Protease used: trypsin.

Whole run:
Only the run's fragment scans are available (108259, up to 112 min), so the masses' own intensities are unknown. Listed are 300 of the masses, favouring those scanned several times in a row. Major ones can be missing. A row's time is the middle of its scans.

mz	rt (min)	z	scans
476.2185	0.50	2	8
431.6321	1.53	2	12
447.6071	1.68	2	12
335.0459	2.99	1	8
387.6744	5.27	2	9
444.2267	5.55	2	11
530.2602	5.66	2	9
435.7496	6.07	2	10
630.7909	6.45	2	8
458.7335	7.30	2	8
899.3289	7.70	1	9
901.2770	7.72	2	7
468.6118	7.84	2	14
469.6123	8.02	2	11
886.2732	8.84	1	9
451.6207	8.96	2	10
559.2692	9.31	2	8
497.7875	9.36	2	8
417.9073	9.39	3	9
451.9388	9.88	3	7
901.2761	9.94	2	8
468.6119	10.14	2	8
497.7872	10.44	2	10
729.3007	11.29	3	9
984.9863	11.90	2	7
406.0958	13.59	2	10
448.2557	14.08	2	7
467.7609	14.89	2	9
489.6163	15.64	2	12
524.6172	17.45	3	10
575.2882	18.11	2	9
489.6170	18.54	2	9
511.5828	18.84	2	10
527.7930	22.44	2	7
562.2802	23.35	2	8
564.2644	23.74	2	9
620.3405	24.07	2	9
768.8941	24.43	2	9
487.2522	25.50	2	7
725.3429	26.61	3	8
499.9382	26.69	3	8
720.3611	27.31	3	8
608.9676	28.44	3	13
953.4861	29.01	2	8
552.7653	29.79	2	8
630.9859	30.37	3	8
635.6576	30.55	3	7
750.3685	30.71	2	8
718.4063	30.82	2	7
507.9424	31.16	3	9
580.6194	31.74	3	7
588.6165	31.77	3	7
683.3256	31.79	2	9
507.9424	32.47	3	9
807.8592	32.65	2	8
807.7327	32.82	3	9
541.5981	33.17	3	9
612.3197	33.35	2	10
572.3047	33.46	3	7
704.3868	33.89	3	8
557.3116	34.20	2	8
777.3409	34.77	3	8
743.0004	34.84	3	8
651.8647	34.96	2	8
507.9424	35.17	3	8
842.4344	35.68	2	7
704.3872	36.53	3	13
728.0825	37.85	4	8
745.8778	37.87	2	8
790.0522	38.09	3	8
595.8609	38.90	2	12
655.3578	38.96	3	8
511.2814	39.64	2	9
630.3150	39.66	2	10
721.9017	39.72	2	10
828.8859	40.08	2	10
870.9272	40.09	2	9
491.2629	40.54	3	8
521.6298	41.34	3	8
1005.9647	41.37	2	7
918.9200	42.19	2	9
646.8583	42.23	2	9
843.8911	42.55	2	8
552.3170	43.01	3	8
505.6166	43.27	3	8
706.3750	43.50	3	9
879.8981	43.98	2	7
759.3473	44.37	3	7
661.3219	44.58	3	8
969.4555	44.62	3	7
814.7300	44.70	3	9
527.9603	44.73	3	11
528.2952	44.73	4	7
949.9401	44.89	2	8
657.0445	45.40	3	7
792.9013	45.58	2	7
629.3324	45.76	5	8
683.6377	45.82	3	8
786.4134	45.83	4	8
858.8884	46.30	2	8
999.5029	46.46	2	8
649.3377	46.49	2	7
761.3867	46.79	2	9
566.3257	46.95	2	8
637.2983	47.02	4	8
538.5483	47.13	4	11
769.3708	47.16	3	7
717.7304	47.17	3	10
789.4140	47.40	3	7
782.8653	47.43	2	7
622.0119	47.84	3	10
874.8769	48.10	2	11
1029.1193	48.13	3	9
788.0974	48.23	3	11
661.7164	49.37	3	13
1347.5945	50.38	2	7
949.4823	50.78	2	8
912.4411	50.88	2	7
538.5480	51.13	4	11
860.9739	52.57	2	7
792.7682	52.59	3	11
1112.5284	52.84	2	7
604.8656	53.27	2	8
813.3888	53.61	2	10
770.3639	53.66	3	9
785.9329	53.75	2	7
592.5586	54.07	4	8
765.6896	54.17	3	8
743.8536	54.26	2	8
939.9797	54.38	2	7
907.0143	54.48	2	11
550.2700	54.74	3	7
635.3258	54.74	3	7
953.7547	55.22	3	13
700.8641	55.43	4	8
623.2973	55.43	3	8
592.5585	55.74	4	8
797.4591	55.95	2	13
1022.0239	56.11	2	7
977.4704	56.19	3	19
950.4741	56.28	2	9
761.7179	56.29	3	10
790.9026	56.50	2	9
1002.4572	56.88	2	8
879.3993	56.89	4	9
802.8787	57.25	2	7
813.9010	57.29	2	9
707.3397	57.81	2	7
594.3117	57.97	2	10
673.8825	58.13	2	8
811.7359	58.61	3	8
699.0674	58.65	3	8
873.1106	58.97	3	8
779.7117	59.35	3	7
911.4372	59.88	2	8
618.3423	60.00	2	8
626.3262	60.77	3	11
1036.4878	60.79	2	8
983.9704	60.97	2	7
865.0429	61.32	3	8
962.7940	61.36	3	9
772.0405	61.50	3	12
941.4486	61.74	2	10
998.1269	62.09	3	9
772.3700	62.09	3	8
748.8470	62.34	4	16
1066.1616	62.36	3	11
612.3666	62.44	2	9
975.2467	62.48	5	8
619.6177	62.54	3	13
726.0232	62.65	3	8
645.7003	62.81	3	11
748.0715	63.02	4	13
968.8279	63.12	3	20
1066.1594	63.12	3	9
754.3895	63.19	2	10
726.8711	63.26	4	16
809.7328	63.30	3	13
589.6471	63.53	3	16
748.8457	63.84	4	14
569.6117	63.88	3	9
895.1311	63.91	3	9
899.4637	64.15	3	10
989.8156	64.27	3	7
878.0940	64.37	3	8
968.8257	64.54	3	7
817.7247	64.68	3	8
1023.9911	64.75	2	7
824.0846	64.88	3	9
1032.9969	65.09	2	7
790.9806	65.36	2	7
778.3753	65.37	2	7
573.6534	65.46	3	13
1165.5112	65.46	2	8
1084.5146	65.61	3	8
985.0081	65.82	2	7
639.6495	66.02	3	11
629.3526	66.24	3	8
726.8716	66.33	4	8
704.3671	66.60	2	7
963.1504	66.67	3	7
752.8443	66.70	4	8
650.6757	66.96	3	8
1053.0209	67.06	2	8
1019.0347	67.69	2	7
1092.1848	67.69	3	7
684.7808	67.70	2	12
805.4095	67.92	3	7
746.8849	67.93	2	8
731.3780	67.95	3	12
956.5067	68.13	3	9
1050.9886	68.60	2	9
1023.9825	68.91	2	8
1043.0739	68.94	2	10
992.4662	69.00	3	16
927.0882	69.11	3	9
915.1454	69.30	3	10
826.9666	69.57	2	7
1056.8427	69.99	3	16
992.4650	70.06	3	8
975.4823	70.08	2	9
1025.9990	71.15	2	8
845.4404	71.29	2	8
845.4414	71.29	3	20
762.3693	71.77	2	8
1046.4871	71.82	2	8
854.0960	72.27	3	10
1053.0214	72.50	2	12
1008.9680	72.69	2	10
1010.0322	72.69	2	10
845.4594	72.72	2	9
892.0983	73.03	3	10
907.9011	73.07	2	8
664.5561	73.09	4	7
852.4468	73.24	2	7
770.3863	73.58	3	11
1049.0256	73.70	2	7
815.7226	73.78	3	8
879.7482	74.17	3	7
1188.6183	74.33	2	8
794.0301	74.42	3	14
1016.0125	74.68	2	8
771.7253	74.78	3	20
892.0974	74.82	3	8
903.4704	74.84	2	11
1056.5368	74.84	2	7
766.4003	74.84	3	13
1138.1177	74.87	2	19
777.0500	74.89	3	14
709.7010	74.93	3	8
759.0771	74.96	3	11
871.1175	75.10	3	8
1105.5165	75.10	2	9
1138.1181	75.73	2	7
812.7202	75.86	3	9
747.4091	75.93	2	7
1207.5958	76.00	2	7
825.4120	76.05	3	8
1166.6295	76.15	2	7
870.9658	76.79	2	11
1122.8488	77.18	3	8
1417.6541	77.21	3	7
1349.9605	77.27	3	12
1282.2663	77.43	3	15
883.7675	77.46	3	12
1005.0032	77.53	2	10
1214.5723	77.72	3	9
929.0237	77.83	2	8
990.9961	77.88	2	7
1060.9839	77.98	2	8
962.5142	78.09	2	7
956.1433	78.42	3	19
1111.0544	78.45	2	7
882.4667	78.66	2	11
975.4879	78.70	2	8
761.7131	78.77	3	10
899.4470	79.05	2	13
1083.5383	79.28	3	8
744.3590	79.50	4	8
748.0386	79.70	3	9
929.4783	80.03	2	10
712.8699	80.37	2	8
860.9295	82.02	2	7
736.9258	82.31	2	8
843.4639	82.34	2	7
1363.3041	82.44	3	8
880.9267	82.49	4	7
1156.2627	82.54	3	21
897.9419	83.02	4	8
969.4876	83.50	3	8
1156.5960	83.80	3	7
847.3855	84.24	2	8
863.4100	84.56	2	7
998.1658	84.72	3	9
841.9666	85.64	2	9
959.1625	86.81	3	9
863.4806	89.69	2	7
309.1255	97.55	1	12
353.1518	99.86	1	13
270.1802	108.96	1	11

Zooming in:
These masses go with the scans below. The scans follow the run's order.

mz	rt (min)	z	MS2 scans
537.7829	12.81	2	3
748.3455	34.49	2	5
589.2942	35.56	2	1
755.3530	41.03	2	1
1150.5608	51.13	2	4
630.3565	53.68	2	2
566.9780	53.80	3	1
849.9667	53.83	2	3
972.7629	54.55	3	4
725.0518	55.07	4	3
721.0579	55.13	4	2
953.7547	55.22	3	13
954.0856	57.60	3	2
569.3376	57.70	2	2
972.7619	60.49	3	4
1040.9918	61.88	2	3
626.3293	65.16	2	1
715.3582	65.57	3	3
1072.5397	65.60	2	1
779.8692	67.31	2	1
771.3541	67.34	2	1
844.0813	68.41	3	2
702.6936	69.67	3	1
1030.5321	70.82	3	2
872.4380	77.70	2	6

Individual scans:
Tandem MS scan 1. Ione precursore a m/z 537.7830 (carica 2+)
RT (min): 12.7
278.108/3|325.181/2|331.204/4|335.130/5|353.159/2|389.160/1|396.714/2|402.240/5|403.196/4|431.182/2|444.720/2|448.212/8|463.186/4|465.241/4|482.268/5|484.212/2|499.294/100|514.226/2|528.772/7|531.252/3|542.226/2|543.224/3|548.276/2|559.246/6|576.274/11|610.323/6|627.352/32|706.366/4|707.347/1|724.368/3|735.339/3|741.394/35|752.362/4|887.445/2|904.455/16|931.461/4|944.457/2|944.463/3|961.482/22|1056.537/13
Assignments: internal PAGV = 325.181 | y3 = 331.204 | internal GYN = 335.130 | y4 = 402.240 | b4-NH3 = 431.182 | b4 = 448.212 | internal GYNQ = 463.186 | y5-NH3 = 482.268 | y5 = 499.294 | parent-H2O^2 = 528.772 | a5 = 548.276 | b5-NH3 = 559.246 | b5 = 576.274 | y6-NH3 = 610.323 | y6 = 627.352 | y7-NH3 = 724.368 | y7 = 741.394 | y8-NH3 = 887.445 | y8 = 904.455 | y9-NH3 = 944.457 | y9 = 961.482
Best candidate: IGYNQPAGVR (99%)

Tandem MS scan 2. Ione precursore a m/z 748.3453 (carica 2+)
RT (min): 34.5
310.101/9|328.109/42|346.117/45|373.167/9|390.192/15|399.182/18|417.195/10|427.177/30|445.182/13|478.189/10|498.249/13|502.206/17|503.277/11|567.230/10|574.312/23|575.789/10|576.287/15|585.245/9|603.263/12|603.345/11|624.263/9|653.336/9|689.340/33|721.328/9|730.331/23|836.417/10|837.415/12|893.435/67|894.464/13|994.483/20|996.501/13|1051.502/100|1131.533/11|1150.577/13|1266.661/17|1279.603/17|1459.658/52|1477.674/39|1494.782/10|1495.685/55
Assignments: b3-H2O = 328.109 | y3-NH3 = 373.167 | y3 = 390.192 | b4-H2O = 427.177 | b5 = 502.206 | y4 = 503.277 | y5 = 574.312 | y11^2 = 575.789 | b6-H2O = 585.245 | b6 = 603.263 | y6 = 689.340 | y7 = 836.417 | y8 = 893.435 | y9 = 994.483 | y10 = 1051.502 | y11 = 1150.577 | y12 = 1279.603 | parent = 1495.685
Best candidate: ESEVGTGFDALNEK (99%)

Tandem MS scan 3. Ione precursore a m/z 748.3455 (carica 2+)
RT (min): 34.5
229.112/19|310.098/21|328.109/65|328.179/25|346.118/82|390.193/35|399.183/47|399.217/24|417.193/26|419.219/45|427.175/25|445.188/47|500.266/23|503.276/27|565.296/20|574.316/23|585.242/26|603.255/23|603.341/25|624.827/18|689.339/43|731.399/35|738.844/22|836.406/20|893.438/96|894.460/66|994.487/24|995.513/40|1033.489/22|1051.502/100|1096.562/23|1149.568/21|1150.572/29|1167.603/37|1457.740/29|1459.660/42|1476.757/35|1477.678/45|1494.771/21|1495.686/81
Same precursor as scan 2 and at about the same time. Shared peaks include that scan's y4, y5, y6, y7, y8, y9, y10 and y11.
Assignments: b3-H2O = 328.109 | b3 = 346.118 | y3 = 390.193 | a4 = 417.193 | b4-H2O = 427.175 | b4 = 445.188 | y4 = 503.276 | y5 = 574.316 | b6-H2O = 585.242 | b6 = 603.255 | y6 = 689.339 | y7 = 836.406 | y8 = 893.438 | y9 = 994.487 | y10-H2O = 1033.489 | y10 = 1051.502 | y11 = 1150.572
Best candidate: ESEVGTGFDALNEK (99%)

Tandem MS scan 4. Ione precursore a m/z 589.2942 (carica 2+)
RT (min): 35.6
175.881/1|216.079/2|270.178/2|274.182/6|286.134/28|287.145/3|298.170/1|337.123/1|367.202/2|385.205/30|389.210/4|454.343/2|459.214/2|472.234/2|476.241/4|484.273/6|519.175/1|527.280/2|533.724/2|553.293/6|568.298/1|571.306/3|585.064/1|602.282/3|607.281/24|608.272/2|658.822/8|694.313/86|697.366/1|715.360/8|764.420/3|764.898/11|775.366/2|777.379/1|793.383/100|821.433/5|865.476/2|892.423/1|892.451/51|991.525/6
Assignments: internal AVV = 270.178 | y2 = 274.182 | b3 = 286.134 | b4-H2O = 367.202 | b4 = 385.205 | y3 = 389.210 | y4-NH3 = 459.214 | y4 = 476.241 | b5 = 484.273 | b6-H2O = 553.293 | b6 = 571.306 | y5 = 607.281 | y6 = 694.313 | y7-H2O = 775.366 | y7 = 793.383 | y8 = 892.451 | y9 = 991.525
Best candidate: DAVVVSMSDVR (99%)

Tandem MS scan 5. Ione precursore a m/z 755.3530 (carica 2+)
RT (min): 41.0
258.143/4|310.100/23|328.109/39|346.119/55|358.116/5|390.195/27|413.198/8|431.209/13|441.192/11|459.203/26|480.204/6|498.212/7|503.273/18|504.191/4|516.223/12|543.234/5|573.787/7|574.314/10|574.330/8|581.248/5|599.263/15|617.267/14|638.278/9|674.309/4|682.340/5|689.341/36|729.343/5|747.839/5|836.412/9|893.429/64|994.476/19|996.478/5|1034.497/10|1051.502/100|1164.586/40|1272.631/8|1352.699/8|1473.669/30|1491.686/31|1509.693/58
Assignments: no assignments
Best candidate: unidentified

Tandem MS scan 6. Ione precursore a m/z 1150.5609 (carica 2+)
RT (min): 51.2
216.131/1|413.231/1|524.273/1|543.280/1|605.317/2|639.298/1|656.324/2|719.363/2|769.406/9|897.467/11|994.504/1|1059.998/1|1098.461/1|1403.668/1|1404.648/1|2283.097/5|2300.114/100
Assignments: y2-H2O = 216.131 | b5-H2O = 524.273 | y5 = 605.317 | b6-NH3 = 639.298 | b6 = 656.324 | y6 = 719.363 | b7 = 769.406 | b8 = 897.467 | b9 = 994.504 | y12 = 1403.668 | parent = 2300.114
Best candidate: IAEVENIQPTEEEVNEEISK (90%)

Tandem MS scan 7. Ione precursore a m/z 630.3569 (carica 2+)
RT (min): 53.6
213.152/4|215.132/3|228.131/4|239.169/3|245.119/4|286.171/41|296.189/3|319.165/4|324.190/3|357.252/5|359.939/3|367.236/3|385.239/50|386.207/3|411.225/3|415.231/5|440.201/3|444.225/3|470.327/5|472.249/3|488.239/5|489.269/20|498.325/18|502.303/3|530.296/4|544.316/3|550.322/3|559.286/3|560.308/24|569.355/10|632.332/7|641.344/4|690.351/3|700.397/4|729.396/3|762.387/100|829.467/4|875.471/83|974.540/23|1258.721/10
Assignments: internal GIG = 228.131 | y2-NH3 = 245.119 | b3 = 286.171 | y3 = 319.165 | b4-H2O = 367.236 | b4 = 385.239 | y4-NH3 = 415.231 | a5 = 470.327 | y5-NH3 = 472.249 | y5 = 489.269 | b5 = 498.325 | y11^2 = 544.316 | y6 = 560.308 | b7 = 700.397 | y8 = 762.387 | y9 = 875.471 | y10 = 974.540
Best candidate: TALVIMAAGIGSR (99%)

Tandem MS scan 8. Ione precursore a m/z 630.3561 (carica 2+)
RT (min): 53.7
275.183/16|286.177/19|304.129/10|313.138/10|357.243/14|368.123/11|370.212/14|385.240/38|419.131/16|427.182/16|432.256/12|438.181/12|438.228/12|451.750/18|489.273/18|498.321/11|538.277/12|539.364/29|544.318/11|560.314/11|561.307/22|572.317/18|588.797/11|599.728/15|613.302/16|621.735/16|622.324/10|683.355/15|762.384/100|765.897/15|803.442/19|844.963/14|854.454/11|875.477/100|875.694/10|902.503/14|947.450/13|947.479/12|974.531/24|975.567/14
The same precursor as scan 7 and at about the same time. Recurring here: scan 7's b4, b5, y5, y6, y8, y9, y10 and y11^2.
Assignments: b3 = 286.177 | b4 = 385.240 | y4 = 432.256 | y5 = 489.273 | b5 = 498.321 | y11^2 = 544.318 | y6 = 560.314 | y8 = 762.384 | y9 = 875.477 | y10 = 974.531
Best candidate: TALVIMAAGIGSR (99%)

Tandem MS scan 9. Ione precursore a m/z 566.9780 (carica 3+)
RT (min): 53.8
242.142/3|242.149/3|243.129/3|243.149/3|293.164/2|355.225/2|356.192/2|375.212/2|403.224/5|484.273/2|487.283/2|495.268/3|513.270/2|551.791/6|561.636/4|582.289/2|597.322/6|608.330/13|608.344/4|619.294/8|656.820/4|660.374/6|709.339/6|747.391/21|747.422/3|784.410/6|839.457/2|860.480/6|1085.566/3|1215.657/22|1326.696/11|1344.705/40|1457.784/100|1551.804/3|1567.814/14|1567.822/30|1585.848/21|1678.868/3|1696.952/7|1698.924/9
Assignments: b2 = 242.149 | b3 = 355.225 | internal LNQ = 356.192 | y3 = 403.224 | b4 = 484.273 | y9^2 = 551.791 | y10^2 = 608.344 | y5 = 619.294 | y13-H2O^2 = 784.410 | b7 = 839.457 | y7 = 860.480 | y9-NH3 = 1085.566 | y10 = 1215.657 | y11-H2O = 1326.696 | y11 = 1344.705 | y12 = 1457.784 | y13-H2O = 1567.822 | y13 = 1585.848 | parent = 1698.924
Best candidate: IQLELNQVK[Methyl]SEIDR (40%); else IQLELNQVKSE[Methyl]IDR (5%)
The site of the modification is ambiguous.

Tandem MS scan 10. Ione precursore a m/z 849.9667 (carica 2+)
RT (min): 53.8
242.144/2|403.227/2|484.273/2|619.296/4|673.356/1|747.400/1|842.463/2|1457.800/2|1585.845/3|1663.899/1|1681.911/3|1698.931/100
Assignments: y3 = 403.227 | b4 = 484.273 | y5 = 619.296 | y7-H2O = 842.463 | y12 = 1457.800 | y13 = 1585.845 | parent = 1698.931
Best candidate: IQLELNQVK[Methyl]SEIDR (15%); else IQLE[Methyl]LNQVKSEIDR (10%)
The site of the modification is ambiguous.

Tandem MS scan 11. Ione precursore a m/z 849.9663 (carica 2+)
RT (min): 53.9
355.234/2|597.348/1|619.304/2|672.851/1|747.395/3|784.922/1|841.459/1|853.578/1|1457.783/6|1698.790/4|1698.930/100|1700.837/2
Assignments: b3 = 355.234 | y5 = 619.304 | y11^2 = 672.851 | y6 = 747.395 | y13-NH3^2 = 784.922 | parent-NH3^2 = 841.459 | y12 = 1457.783 | parent = 1698.930
Best candidate: IQLE[Methyl]LNQVKSEIDR (40%)

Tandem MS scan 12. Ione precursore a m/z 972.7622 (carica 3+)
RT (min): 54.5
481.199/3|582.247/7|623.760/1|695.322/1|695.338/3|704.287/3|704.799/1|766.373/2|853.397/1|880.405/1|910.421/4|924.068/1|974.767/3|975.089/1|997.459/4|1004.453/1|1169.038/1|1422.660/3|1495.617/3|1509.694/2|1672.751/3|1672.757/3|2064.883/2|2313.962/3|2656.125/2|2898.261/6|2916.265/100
Assignments: y4 = 481.199 | y5 = 582.247 | y6 = 695.338 | y13^2 = 704.287 | y7 = 766.373 | y8 = 853.397 | b14^2 = 880.405 | y9 = 910.421 | y10 = 997.459 | b11 = 1422.660 | b12 = 1509.694 | b13 = 1672.757 | y20 = 2313.962 | y23 = 2656.125 | parent = 2916.265
Best candidate: FLLDNPYTH[Carbamidomethyl]TYSYSC[Carbamidomethyl]SGSAITC[Carbamidomethyl]SSK (45%); else [Carbamidomethyl]-FLLDNPYTHTYSYSC[Carbamidomethyl]SGSAITC[Carbamidomethyl]SSK (20%)
The site of the modification is ambiguous.

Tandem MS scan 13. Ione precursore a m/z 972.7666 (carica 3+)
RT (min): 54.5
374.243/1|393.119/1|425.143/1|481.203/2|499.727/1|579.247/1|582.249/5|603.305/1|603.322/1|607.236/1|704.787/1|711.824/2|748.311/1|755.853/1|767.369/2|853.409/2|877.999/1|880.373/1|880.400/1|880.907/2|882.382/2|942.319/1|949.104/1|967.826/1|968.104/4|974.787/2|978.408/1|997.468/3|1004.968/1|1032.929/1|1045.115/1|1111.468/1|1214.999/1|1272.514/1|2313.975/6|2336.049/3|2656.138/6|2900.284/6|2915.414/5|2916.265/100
Assignments: b3 = 374.243 | y4 = 481.203 | y11^2 = 579.247 | y5 = 582.249 | b5 = 603.322 | b11^2 = 711.824 | y8 = 853.409 | b14^2 = 880.400 | b14^2 iso1 = 880.907 | y10 = 997.468 | b19^2 = 1111.468 | y20 = 2313.975 | y23 = 2656.138 | parent = 2916.265
Best candidate: FLLDNPYTH[Carbamidomethyl]TYSYSC[Carbamidomethyl]SGSAITC[Carbamidomethyl]SSK (35%)

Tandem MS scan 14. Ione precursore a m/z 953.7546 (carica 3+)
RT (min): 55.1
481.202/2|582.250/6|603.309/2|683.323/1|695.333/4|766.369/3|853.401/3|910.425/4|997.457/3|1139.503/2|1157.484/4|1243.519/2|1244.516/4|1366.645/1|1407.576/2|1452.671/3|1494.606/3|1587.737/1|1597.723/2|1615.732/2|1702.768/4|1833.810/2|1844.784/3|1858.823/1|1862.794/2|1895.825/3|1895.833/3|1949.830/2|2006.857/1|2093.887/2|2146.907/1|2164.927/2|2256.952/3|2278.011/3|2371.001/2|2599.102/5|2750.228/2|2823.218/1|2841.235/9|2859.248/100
Assignments: y4 = 481.202 | y5 = 582.250 | b5 = 603.309 | b11^2 = 683.323 | y6 = 695.333 | y7 = 766.369 | y8 = 853.401 | y9 = 910.425 | y10 = 997.457 | b20^2 = 1139.503 | y11 = 1157.484 | y22^2 = 1243.519 | y12 = 1244.516 | y13 = 1407.576 | b12 = 1452.671 | y14 = 1494.606 | a13 = 1587.737 | b13-H2O = 1597.723 | b13 = 1615.732 | b14 = 1702.768 | b15-H2O = 1844.784 | b15 = 1862.794 | b16 = 1949.830 | b17 = 2006.857 | b18 = 2093.887 | b19-H2O = 2146.907 | b19 = 2164.927 | y20 = 2256.952 | b20 = 2278.011 | y21 = 2371.001 | y23 = 2599.102 | parent = 2859.248
Best candidate: FLLDNPYTHTYSYSC[Carbamidomethyl]SGSAITC[Carbamidomethyl]SSK (99%)

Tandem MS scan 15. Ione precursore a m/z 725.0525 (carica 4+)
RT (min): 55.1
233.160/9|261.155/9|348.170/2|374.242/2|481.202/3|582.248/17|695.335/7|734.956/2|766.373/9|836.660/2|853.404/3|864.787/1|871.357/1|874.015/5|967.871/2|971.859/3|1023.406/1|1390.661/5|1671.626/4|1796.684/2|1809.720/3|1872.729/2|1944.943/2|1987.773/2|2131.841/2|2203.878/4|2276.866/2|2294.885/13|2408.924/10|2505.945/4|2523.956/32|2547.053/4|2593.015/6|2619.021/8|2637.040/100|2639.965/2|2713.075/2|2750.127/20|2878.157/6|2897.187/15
Assignments: no assignments
Best candidate: unidentified

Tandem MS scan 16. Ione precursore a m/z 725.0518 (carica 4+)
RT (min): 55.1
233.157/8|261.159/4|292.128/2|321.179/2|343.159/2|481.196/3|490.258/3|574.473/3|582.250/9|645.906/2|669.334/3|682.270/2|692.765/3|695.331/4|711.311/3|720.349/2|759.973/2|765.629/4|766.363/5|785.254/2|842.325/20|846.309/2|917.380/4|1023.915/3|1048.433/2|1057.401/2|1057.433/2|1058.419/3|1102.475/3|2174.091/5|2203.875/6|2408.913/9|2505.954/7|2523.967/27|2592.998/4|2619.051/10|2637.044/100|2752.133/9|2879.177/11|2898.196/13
Assignments: no assignments
Best candidate: no reliable match

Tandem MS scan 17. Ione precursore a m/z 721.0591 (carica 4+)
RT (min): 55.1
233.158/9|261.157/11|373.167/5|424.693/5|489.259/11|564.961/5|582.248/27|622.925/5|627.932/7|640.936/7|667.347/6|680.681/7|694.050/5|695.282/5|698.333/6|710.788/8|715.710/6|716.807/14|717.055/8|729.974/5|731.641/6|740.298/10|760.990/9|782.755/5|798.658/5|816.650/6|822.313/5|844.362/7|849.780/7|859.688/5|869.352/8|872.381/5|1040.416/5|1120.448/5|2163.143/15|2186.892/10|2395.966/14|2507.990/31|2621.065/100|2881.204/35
Assignments: b2 = 261.157 | y5 = 582.248 | y13-H2O^2 = 695.282 | parent-NH3^4 = 716.807 | parent-NH3^4 iso1 = 717.055 | y20-NH3^2 = 1120.448 | b19 = 2186.892 | y22 = 2507.990 | y23 = 2621.065 | parent = 2881.204
Best candidate: FLLDNPYTHTYSYSC[Carbamidomethyl]SGSAITC[Carbamidomethyl]SSK with a sodium ion in place of a proton (+21.982 Da); the site is not settled (40%)

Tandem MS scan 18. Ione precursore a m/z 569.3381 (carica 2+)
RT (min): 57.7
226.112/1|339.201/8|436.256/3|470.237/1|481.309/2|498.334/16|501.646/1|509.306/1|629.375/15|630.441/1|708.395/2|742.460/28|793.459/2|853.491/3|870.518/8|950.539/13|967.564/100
Assignments: internal PQL = 339.201 | internal PQLM = 470.237 | y4-NH3 = 481.309 | y4 = 498.334 | b5 = 509.306 | y5 = 629.375 | y6 = 742.460 | y7-NH3 = 853.491 | y7 = 870.518 | y8-NH3 = 950.539 | y8 = 967.564
Best candidate: AVPQLMPIIR (99%)

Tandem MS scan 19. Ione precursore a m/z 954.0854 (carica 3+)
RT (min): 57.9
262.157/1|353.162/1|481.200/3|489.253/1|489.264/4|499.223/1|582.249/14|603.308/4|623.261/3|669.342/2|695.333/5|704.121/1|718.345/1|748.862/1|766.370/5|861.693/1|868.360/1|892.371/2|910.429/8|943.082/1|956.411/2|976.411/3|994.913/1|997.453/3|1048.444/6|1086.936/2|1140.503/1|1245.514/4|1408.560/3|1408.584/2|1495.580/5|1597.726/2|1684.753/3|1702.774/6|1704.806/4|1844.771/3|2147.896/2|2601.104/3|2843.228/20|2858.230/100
Assignments: y4 = 481.200 | b4 = 489.264 | internal PYTH = 499.223 | y5 = 582.249 | b5 = 603.308 | y6 = 695.333 | y7 = 766.370 | y9 = 910.429 | b17-H2O^2 = 994.913 | y10 = 997.453 | b13-H2O = 1597.726 | b14-H2O = 1684.753 | b14 = 1702.774 | b15-H2O = 1844.771 | b19-NH3 = 2147.896
Best candidate: FLLDNPYTHTYSYSC[Carbamidomethyl]SGSAITC[Carbamidomethyl]SSK with an M+1 precursor (60%)

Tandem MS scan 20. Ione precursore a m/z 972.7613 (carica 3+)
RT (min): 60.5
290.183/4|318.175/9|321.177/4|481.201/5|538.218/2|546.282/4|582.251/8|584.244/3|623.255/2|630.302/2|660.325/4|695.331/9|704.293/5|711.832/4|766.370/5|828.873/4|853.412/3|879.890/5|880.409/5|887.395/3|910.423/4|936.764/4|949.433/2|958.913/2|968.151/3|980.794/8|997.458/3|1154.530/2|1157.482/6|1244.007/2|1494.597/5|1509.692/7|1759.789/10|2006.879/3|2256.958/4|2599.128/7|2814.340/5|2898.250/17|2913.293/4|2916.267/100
Compared with scan 14, the neutral mass is about 57.02 Da heavier. The peaks in common include that scan's y7, y8, y9, y10, y11, y14, y20 and y23. Moved by the same mass, divided by the ion's charge: scan 14's b5 to 660.325, b11^2 to 711.832, b12 to 1509.692, b14 to 1759.789, b16 to 2006.879.
Assignments: a2 = 290.183 | b2 = 318.175 | y3 = 321.177 | y4 = 481.201 | b4 = 546.282 | y5 = 582.251 | b10^2 = 630.302 | b5 = 660.325 | y6 = 695.331 | y13^2 = 704.293 | b11^2 = 711.832 | y7 = 766.370 | y8 = 853.412 | b14^2 = 880.409 | y9 = 910.423 | y10 = 997.458 | y11 = 1157.482 | y14 = 1494.597 | b12 = 1509.692 | b14 = 1759.789 | b16 = 2006.879 | y20 = 2256.958 | y23 = 2599.128 | parent = 2916.267
Best candidate: [Carbamidomethyl]-FLLDNPYTHTYSYSC[Carbamidomethyl]SGSAITC[Carbamidomethyl]SSK (70%)

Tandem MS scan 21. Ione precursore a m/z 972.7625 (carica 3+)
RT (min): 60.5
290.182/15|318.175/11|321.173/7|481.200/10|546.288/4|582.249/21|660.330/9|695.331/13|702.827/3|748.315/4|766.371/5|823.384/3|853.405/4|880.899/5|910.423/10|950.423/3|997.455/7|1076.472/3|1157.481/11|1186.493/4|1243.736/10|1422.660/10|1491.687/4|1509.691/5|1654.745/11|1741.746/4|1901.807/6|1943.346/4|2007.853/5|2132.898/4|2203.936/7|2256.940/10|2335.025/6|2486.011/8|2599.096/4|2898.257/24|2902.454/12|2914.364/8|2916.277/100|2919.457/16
Relative to scan 14, the neutral mass is about 57.02 Da heavier. Shared peaks include that scan's y6, y7, y8, y9, y10, y11, y20 and y23. Moved by the same mass: that scan's b5 to 660.330, b12 to 1509.691, b20 to 2335.025.
Assignments: a2 = 290.182 | b2 = 318.175 | y3 = 321.173 | y4 = 481.200 | b4 = 546.288 | y5 = 582.249 | b5 = 660.330 | y6 = 695.331 | b11-H2O^2 = 702.827 | y7 = 766.371 | y8 = 853.405 | y9 = 910.423 | y10 = 997.455 | y11 = 1157.481 | b11 = 1422.660 | b12-H2O = 1491.687 | b12 = 1509.691 | b13-H2O = 1654.745 | b15-H2O = 1901.807 | b18-H2O = 2132.898 | b19-H2O = 2203.936 | y20 = 2256.940 | b20 = 2335.025 | y22 = 2486.011 | y23 = 2599.096 | parent = 2916.277
Best candidate: [Carbamidomethyl]-FLLDNPYTHTYSYSC[Carbamidomethyl]SGSAITC[Carbamidomethyl]SSK (65%)

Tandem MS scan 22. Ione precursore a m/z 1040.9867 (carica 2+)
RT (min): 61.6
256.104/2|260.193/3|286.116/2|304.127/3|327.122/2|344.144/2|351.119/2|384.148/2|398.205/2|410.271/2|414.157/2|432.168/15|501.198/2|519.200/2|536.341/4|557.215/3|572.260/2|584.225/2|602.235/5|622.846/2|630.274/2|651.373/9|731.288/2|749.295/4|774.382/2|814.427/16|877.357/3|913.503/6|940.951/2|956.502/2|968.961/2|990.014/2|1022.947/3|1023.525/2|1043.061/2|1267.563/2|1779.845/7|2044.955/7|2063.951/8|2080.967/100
Assignments: y2 = 260.193 | b4-H2O = 414.157 | b4 = 432.168 | b5-H2O = 501.198 | b5 = 519.200 | y4 = 536.341 | b6-H2O = 602.235 | y5 = 651.373 | b7-H2O = 731.288 | b7 = 749.295 | y6 = 814.427 | b8 = 877.357 | y7 = 913.503 | b11 = 1267.563 | parent = 2080.967
Best candidate: NSTESTEQYQVYDYLLK (99%)

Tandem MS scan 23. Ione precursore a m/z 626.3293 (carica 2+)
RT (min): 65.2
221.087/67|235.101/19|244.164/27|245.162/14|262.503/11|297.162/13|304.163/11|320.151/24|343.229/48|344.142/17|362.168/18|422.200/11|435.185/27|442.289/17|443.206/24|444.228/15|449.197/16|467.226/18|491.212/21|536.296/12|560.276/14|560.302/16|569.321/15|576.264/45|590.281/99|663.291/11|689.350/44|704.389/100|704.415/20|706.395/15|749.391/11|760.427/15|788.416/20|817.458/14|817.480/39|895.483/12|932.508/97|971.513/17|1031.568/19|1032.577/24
Assignments: b2 = 221.087 | y2 = 244.164 | y3 = 343.229 | internal DLD = 344.142 | internal DFV = 362.168 | b4 = 435.185 | internal DLDF = 491.212 | b6 = 663.291 | y6 = 704.389 | y7 = 817.480 | y8 = 932.508 | y9 = 1031.568 | y9 iso1 = 1032.577
Best candidate: GYVDLDFVVPK (99%)

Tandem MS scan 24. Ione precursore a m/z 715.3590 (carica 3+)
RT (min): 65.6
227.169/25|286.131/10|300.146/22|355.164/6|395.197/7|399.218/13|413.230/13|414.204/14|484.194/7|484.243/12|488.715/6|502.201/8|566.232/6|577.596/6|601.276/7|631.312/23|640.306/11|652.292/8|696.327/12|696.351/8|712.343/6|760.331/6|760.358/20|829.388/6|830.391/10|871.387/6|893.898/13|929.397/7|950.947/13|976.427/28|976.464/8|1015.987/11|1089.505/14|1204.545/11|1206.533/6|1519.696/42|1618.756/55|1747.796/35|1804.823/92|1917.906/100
Assignments: y3-H2O = 395.197 | y4 = 484.243 | y8^2 = 488.715 | y5 = 631.312 | y6 = 760.358 | y7-H2O = 871.387 | y16-H2O^2 = 893.898 | y17-NH3^2 = 950.947 | y8 = 976.427 | y18^2 = 1015.987 | y9 = 1089.505 | y10 = 1204.545 | y13 = 1519.696 | y14 = 1618.756 | y15 = 1747.796 | y16 = 1804.823 | y17 = 1917.906
Best candidate: ILIGEVESVDISEEFAHEK (99%)

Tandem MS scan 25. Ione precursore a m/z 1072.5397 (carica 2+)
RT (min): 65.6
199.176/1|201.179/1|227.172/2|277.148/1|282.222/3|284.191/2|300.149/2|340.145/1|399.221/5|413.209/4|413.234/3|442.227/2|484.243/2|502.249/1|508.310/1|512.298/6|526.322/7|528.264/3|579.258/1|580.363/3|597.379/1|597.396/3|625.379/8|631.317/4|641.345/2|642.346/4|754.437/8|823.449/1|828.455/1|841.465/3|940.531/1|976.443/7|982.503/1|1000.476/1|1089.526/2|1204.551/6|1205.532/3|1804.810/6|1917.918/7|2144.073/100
Same neutral mass as scan 24, in a different charge state and at about the same time. Shared peaks include that scan's y4, y5, y8, y9, y10, y16 and y17.
Assignments: b2 = 227.172 | internal IGEV = 399.221 | y3 = 413.209 | y4 = 484.243 | b5-H2O = 508.310 | b5 = 526.322 | y5 = 631.317 | b7 = 754.437 | b8-H2O = 823.449 | b8 = 841.465 | b9 = 940.531 | y8 = 976.443 | y9 = 1089.526 | y10 = 1204.551 | y16 = 1804.810 | y17 = 1917.918 | parent = 2144.073
Best candidate: ILIGEVESVDISEEFAHEK (99%)

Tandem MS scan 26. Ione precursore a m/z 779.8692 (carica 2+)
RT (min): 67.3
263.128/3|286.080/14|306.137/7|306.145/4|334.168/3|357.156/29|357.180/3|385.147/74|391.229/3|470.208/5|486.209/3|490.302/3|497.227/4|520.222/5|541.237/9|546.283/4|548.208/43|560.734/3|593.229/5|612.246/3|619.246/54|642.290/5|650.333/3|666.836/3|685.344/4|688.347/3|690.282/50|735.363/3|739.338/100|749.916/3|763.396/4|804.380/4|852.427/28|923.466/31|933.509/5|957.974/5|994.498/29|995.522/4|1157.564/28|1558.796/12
Assignments: internal YAA = 306.145 | y3 = 470.208 | y4 = 541.237 | y5 = 642.290 | y6 = 739.338 | y7 = 852.427 | y8 = 923.466 | y9 = 994.498 | y10 = 1157.564
Best candidate: C[Carbamidomethyl]AAVYAALPTAYC[Carbamidomethyl]K (99%)

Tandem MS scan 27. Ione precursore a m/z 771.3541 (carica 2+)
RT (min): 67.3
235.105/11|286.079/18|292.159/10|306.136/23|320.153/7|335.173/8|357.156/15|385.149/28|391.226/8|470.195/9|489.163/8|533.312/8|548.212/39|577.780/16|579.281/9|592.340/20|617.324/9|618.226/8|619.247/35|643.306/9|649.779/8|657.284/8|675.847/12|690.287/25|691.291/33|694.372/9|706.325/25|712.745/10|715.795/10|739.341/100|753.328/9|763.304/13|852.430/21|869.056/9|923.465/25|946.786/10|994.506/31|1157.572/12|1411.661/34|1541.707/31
Assignments: internal YA = 235.105 | b3 = 286.079 | a4 = 357.156 | b4 = 385.149 | y3 = 470.195 | b5 = 548.212 | y10^2 = 579.281 | b6 = 619.247 | b7 = 690.287 | y6 = 739.341 | y7 = 852.430 | y8 = 923.465 | y9 = 994.506 | y10 = 1157.572 | parent = 1541.707
Best candidate: C[Pyro-carbamidomethyl]AAVYAALPTAYC[Carbamidomethyl]K (40%)

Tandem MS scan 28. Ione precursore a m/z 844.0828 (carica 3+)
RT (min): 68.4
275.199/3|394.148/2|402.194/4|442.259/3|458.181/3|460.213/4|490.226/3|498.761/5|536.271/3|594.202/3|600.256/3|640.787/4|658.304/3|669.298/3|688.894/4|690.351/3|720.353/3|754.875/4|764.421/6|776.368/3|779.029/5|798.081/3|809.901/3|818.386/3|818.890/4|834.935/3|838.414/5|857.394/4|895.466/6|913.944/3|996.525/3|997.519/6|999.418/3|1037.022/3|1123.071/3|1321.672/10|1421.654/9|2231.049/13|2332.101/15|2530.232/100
Assignments: internal FDLN = 490.226 | y8^2 = 498.761 | y6 = 764.421 | y13^2 = 776.368 | b14^2 = 818.386 | b14^2 iso1 = 818.890 | parent-NH3^3 = 838.414 | y7 = 895.466 | y15^2 = 913.944 | y8 = 996.525 | y11 = 1321.672 | b12 = 1421.654 | y18 = 2231.049 | y19 = 2332.101 | parent = 2530.232
Best candidate: VVTC[Carbamidomethyl]MIFKDDPDITMFDLNKK (90%)

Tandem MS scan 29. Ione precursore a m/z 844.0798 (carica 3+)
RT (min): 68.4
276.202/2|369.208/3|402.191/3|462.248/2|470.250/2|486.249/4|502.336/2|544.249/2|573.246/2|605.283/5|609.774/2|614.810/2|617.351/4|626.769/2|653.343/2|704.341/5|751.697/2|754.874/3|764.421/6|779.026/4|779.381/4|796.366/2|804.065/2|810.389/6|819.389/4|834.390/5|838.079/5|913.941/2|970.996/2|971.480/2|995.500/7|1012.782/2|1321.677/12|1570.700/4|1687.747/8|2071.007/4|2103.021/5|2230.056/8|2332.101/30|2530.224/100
The same precursor as scan 28 and at about the same time. Shared peaks include that scan's y6, y11, y15^2 and y19.
Assignments: y4 = 502.336 | b5-H2O = 573.246 | b10^2 = 605.283 | y5 = 617.351 | b6 = 704.341 | y6 = 764.421 | parent-H2O^3 = 838.079 | y15^2 = 913.941 | y11 = 1321.677 | y17 = 2071.007 | y19 = 2332.101 | parent = 2530.224
Best candidate: VVTC[Carbamidomethyl]MIFKDDPDITMFDLNKK (90%)

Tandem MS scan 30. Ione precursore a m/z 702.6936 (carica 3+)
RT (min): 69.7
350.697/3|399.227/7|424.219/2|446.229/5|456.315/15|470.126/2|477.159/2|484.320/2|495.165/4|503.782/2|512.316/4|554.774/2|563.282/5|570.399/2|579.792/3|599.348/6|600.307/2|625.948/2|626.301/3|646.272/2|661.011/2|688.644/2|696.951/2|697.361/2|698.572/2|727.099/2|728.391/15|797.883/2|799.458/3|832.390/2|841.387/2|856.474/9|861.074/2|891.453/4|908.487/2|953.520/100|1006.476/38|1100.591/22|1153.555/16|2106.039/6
Assignments: b3 = 399.227 | b7^2 = 446.229 | y4 = 456.315 | a4 = 484.320 | internal SEYD = 495.165 | b4 = 512.316 | b5 = 599.348 | b6 = 728.391 | y14^2 = 797.883 | y7 = 799.458 | y8 = 856.474 | b7 = 891.453 | y9 = 953.520 | b8 = 1006.476 | y10 = 1100.591 | b9 = 1153.555
Best candidate: RELLSEYDFPGDDIPVIK (99%)

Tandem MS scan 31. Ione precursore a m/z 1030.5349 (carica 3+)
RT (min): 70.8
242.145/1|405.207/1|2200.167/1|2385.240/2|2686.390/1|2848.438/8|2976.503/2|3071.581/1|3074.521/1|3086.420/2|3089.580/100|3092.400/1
Assignments: b2 = 242.145 | b3 = 405.207 | y23 = 2200.167 | y25 = 2385.240 | y30 = 2848.438 | y31 = 2976.503 | parent = 3089.580
Best candidate: IQYGGSVNAGNAAELFAKPDIDGGLVGGASLK (60%)

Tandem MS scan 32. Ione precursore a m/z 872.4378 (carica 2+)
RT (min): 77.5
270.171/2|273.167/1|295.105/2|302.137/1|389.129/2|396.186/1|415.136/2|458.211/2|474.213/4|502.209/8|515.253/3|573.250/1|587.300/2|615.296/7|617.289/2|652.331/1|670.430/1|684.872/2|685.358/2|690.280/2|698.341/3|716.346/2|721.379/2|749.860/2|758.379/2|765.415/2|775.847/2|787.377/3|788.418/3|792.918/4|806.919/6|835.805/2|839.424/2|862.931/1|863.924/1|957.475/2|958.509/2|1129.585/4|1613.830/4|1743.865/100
Assignments: b3 = 389.129 | b4 = 502.209 | y4 = 515.253 | a5 = 587.300 | b5 = 615.296 | b6-H2O = 698.341 | b6 = 716.346 | y13^2 = 758.379 | b7 = 787.377 | y14^2 = 806.919 | parent-NH3^2 = 863.924 | y10 = 1129.585 | parent = 1743.865
Best candidate: MPC[Carbamidomethyl]LITALSELNEPR (99%)

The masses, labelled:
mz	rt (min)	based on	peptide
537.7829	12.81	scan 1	IGYNQPAGVR
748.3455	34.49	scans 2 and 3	ESEVGTGFDALNEK
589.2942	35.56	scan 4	DAVVVSMSDVR
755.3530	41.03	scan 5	unlabelled
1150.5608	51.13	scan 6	IAEVENIQPTEEEVNEEISK
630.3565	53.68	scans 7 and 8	TALVIMAAGIGSR
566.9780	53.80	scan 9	IQLELNQVK[Methyl]SEIDR (only a guess)
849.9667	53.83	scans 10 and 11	IQLE[Methyl]LNQVKSEIDR (only a guess)
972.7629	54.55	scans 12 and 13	FLLDNPYTH[Carbamidomethyl]TYSYSC[Carbamidomethyl]SGSAITC[Carbamidomethyl]SSK (only a guess)
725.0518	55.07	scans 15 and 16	unlabelled
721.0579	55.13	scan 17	FLLDNPYTHTYSYSC[Carbamidomethyl]SGSAITC[Carbamidomethyl]SSK and a sodium ion in place of a proton (+21.982 Da), position not fixed by the fragments (only a guess)
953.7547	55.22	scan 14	FLLDNPYTHTYSYSC[Carbamidomethyl]SGSAITC[Carbamidomethyl]SSK
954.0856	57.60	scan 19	FLLDNPYTHTYSYSC[Carbamidomethyl]SGSAITC[Carbamidomethyl]SSK with an M+1 precursor (uncertain)
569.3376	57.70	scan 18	AVPQLMPIIR
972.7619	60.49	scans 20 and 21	[Carbamidomethyl]-FLLDNPYTHTYSYSC[Carbamidomethyl]SGSAITC[Carbamidomethyl]SSK (uncertain)
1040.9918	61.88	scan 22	NSTESTEQYQVYDYLLK
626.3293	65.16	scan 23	GYVDLDFVVPK
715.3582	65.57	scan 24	ILIGEVESVDISEEFAHEK
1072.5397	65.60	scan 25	ILIGEVESVDISEEFAHEK
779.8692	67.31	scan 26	C[Carbamidomethyl]AAVYAALPTAYC[Carbamidomethyl]K
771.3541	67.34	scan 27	C[Pyro-carbamidomethyl]AAVYAALPTAYC[Carbamidomethyl]K (only a guess)
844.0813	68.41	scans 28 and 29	VVTC[Carbamidomethyl]MIFKDDPDITMFDLNKK
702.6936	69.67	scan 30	RELLSEYDFPGDDIPVIK
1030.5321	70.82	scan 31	IQYGGSVNAGNAAELFAKPDIDGGLVGGASLK (uncertain)
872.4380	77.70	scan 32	MPC[Carbamidomethyl]LITALSELNEPR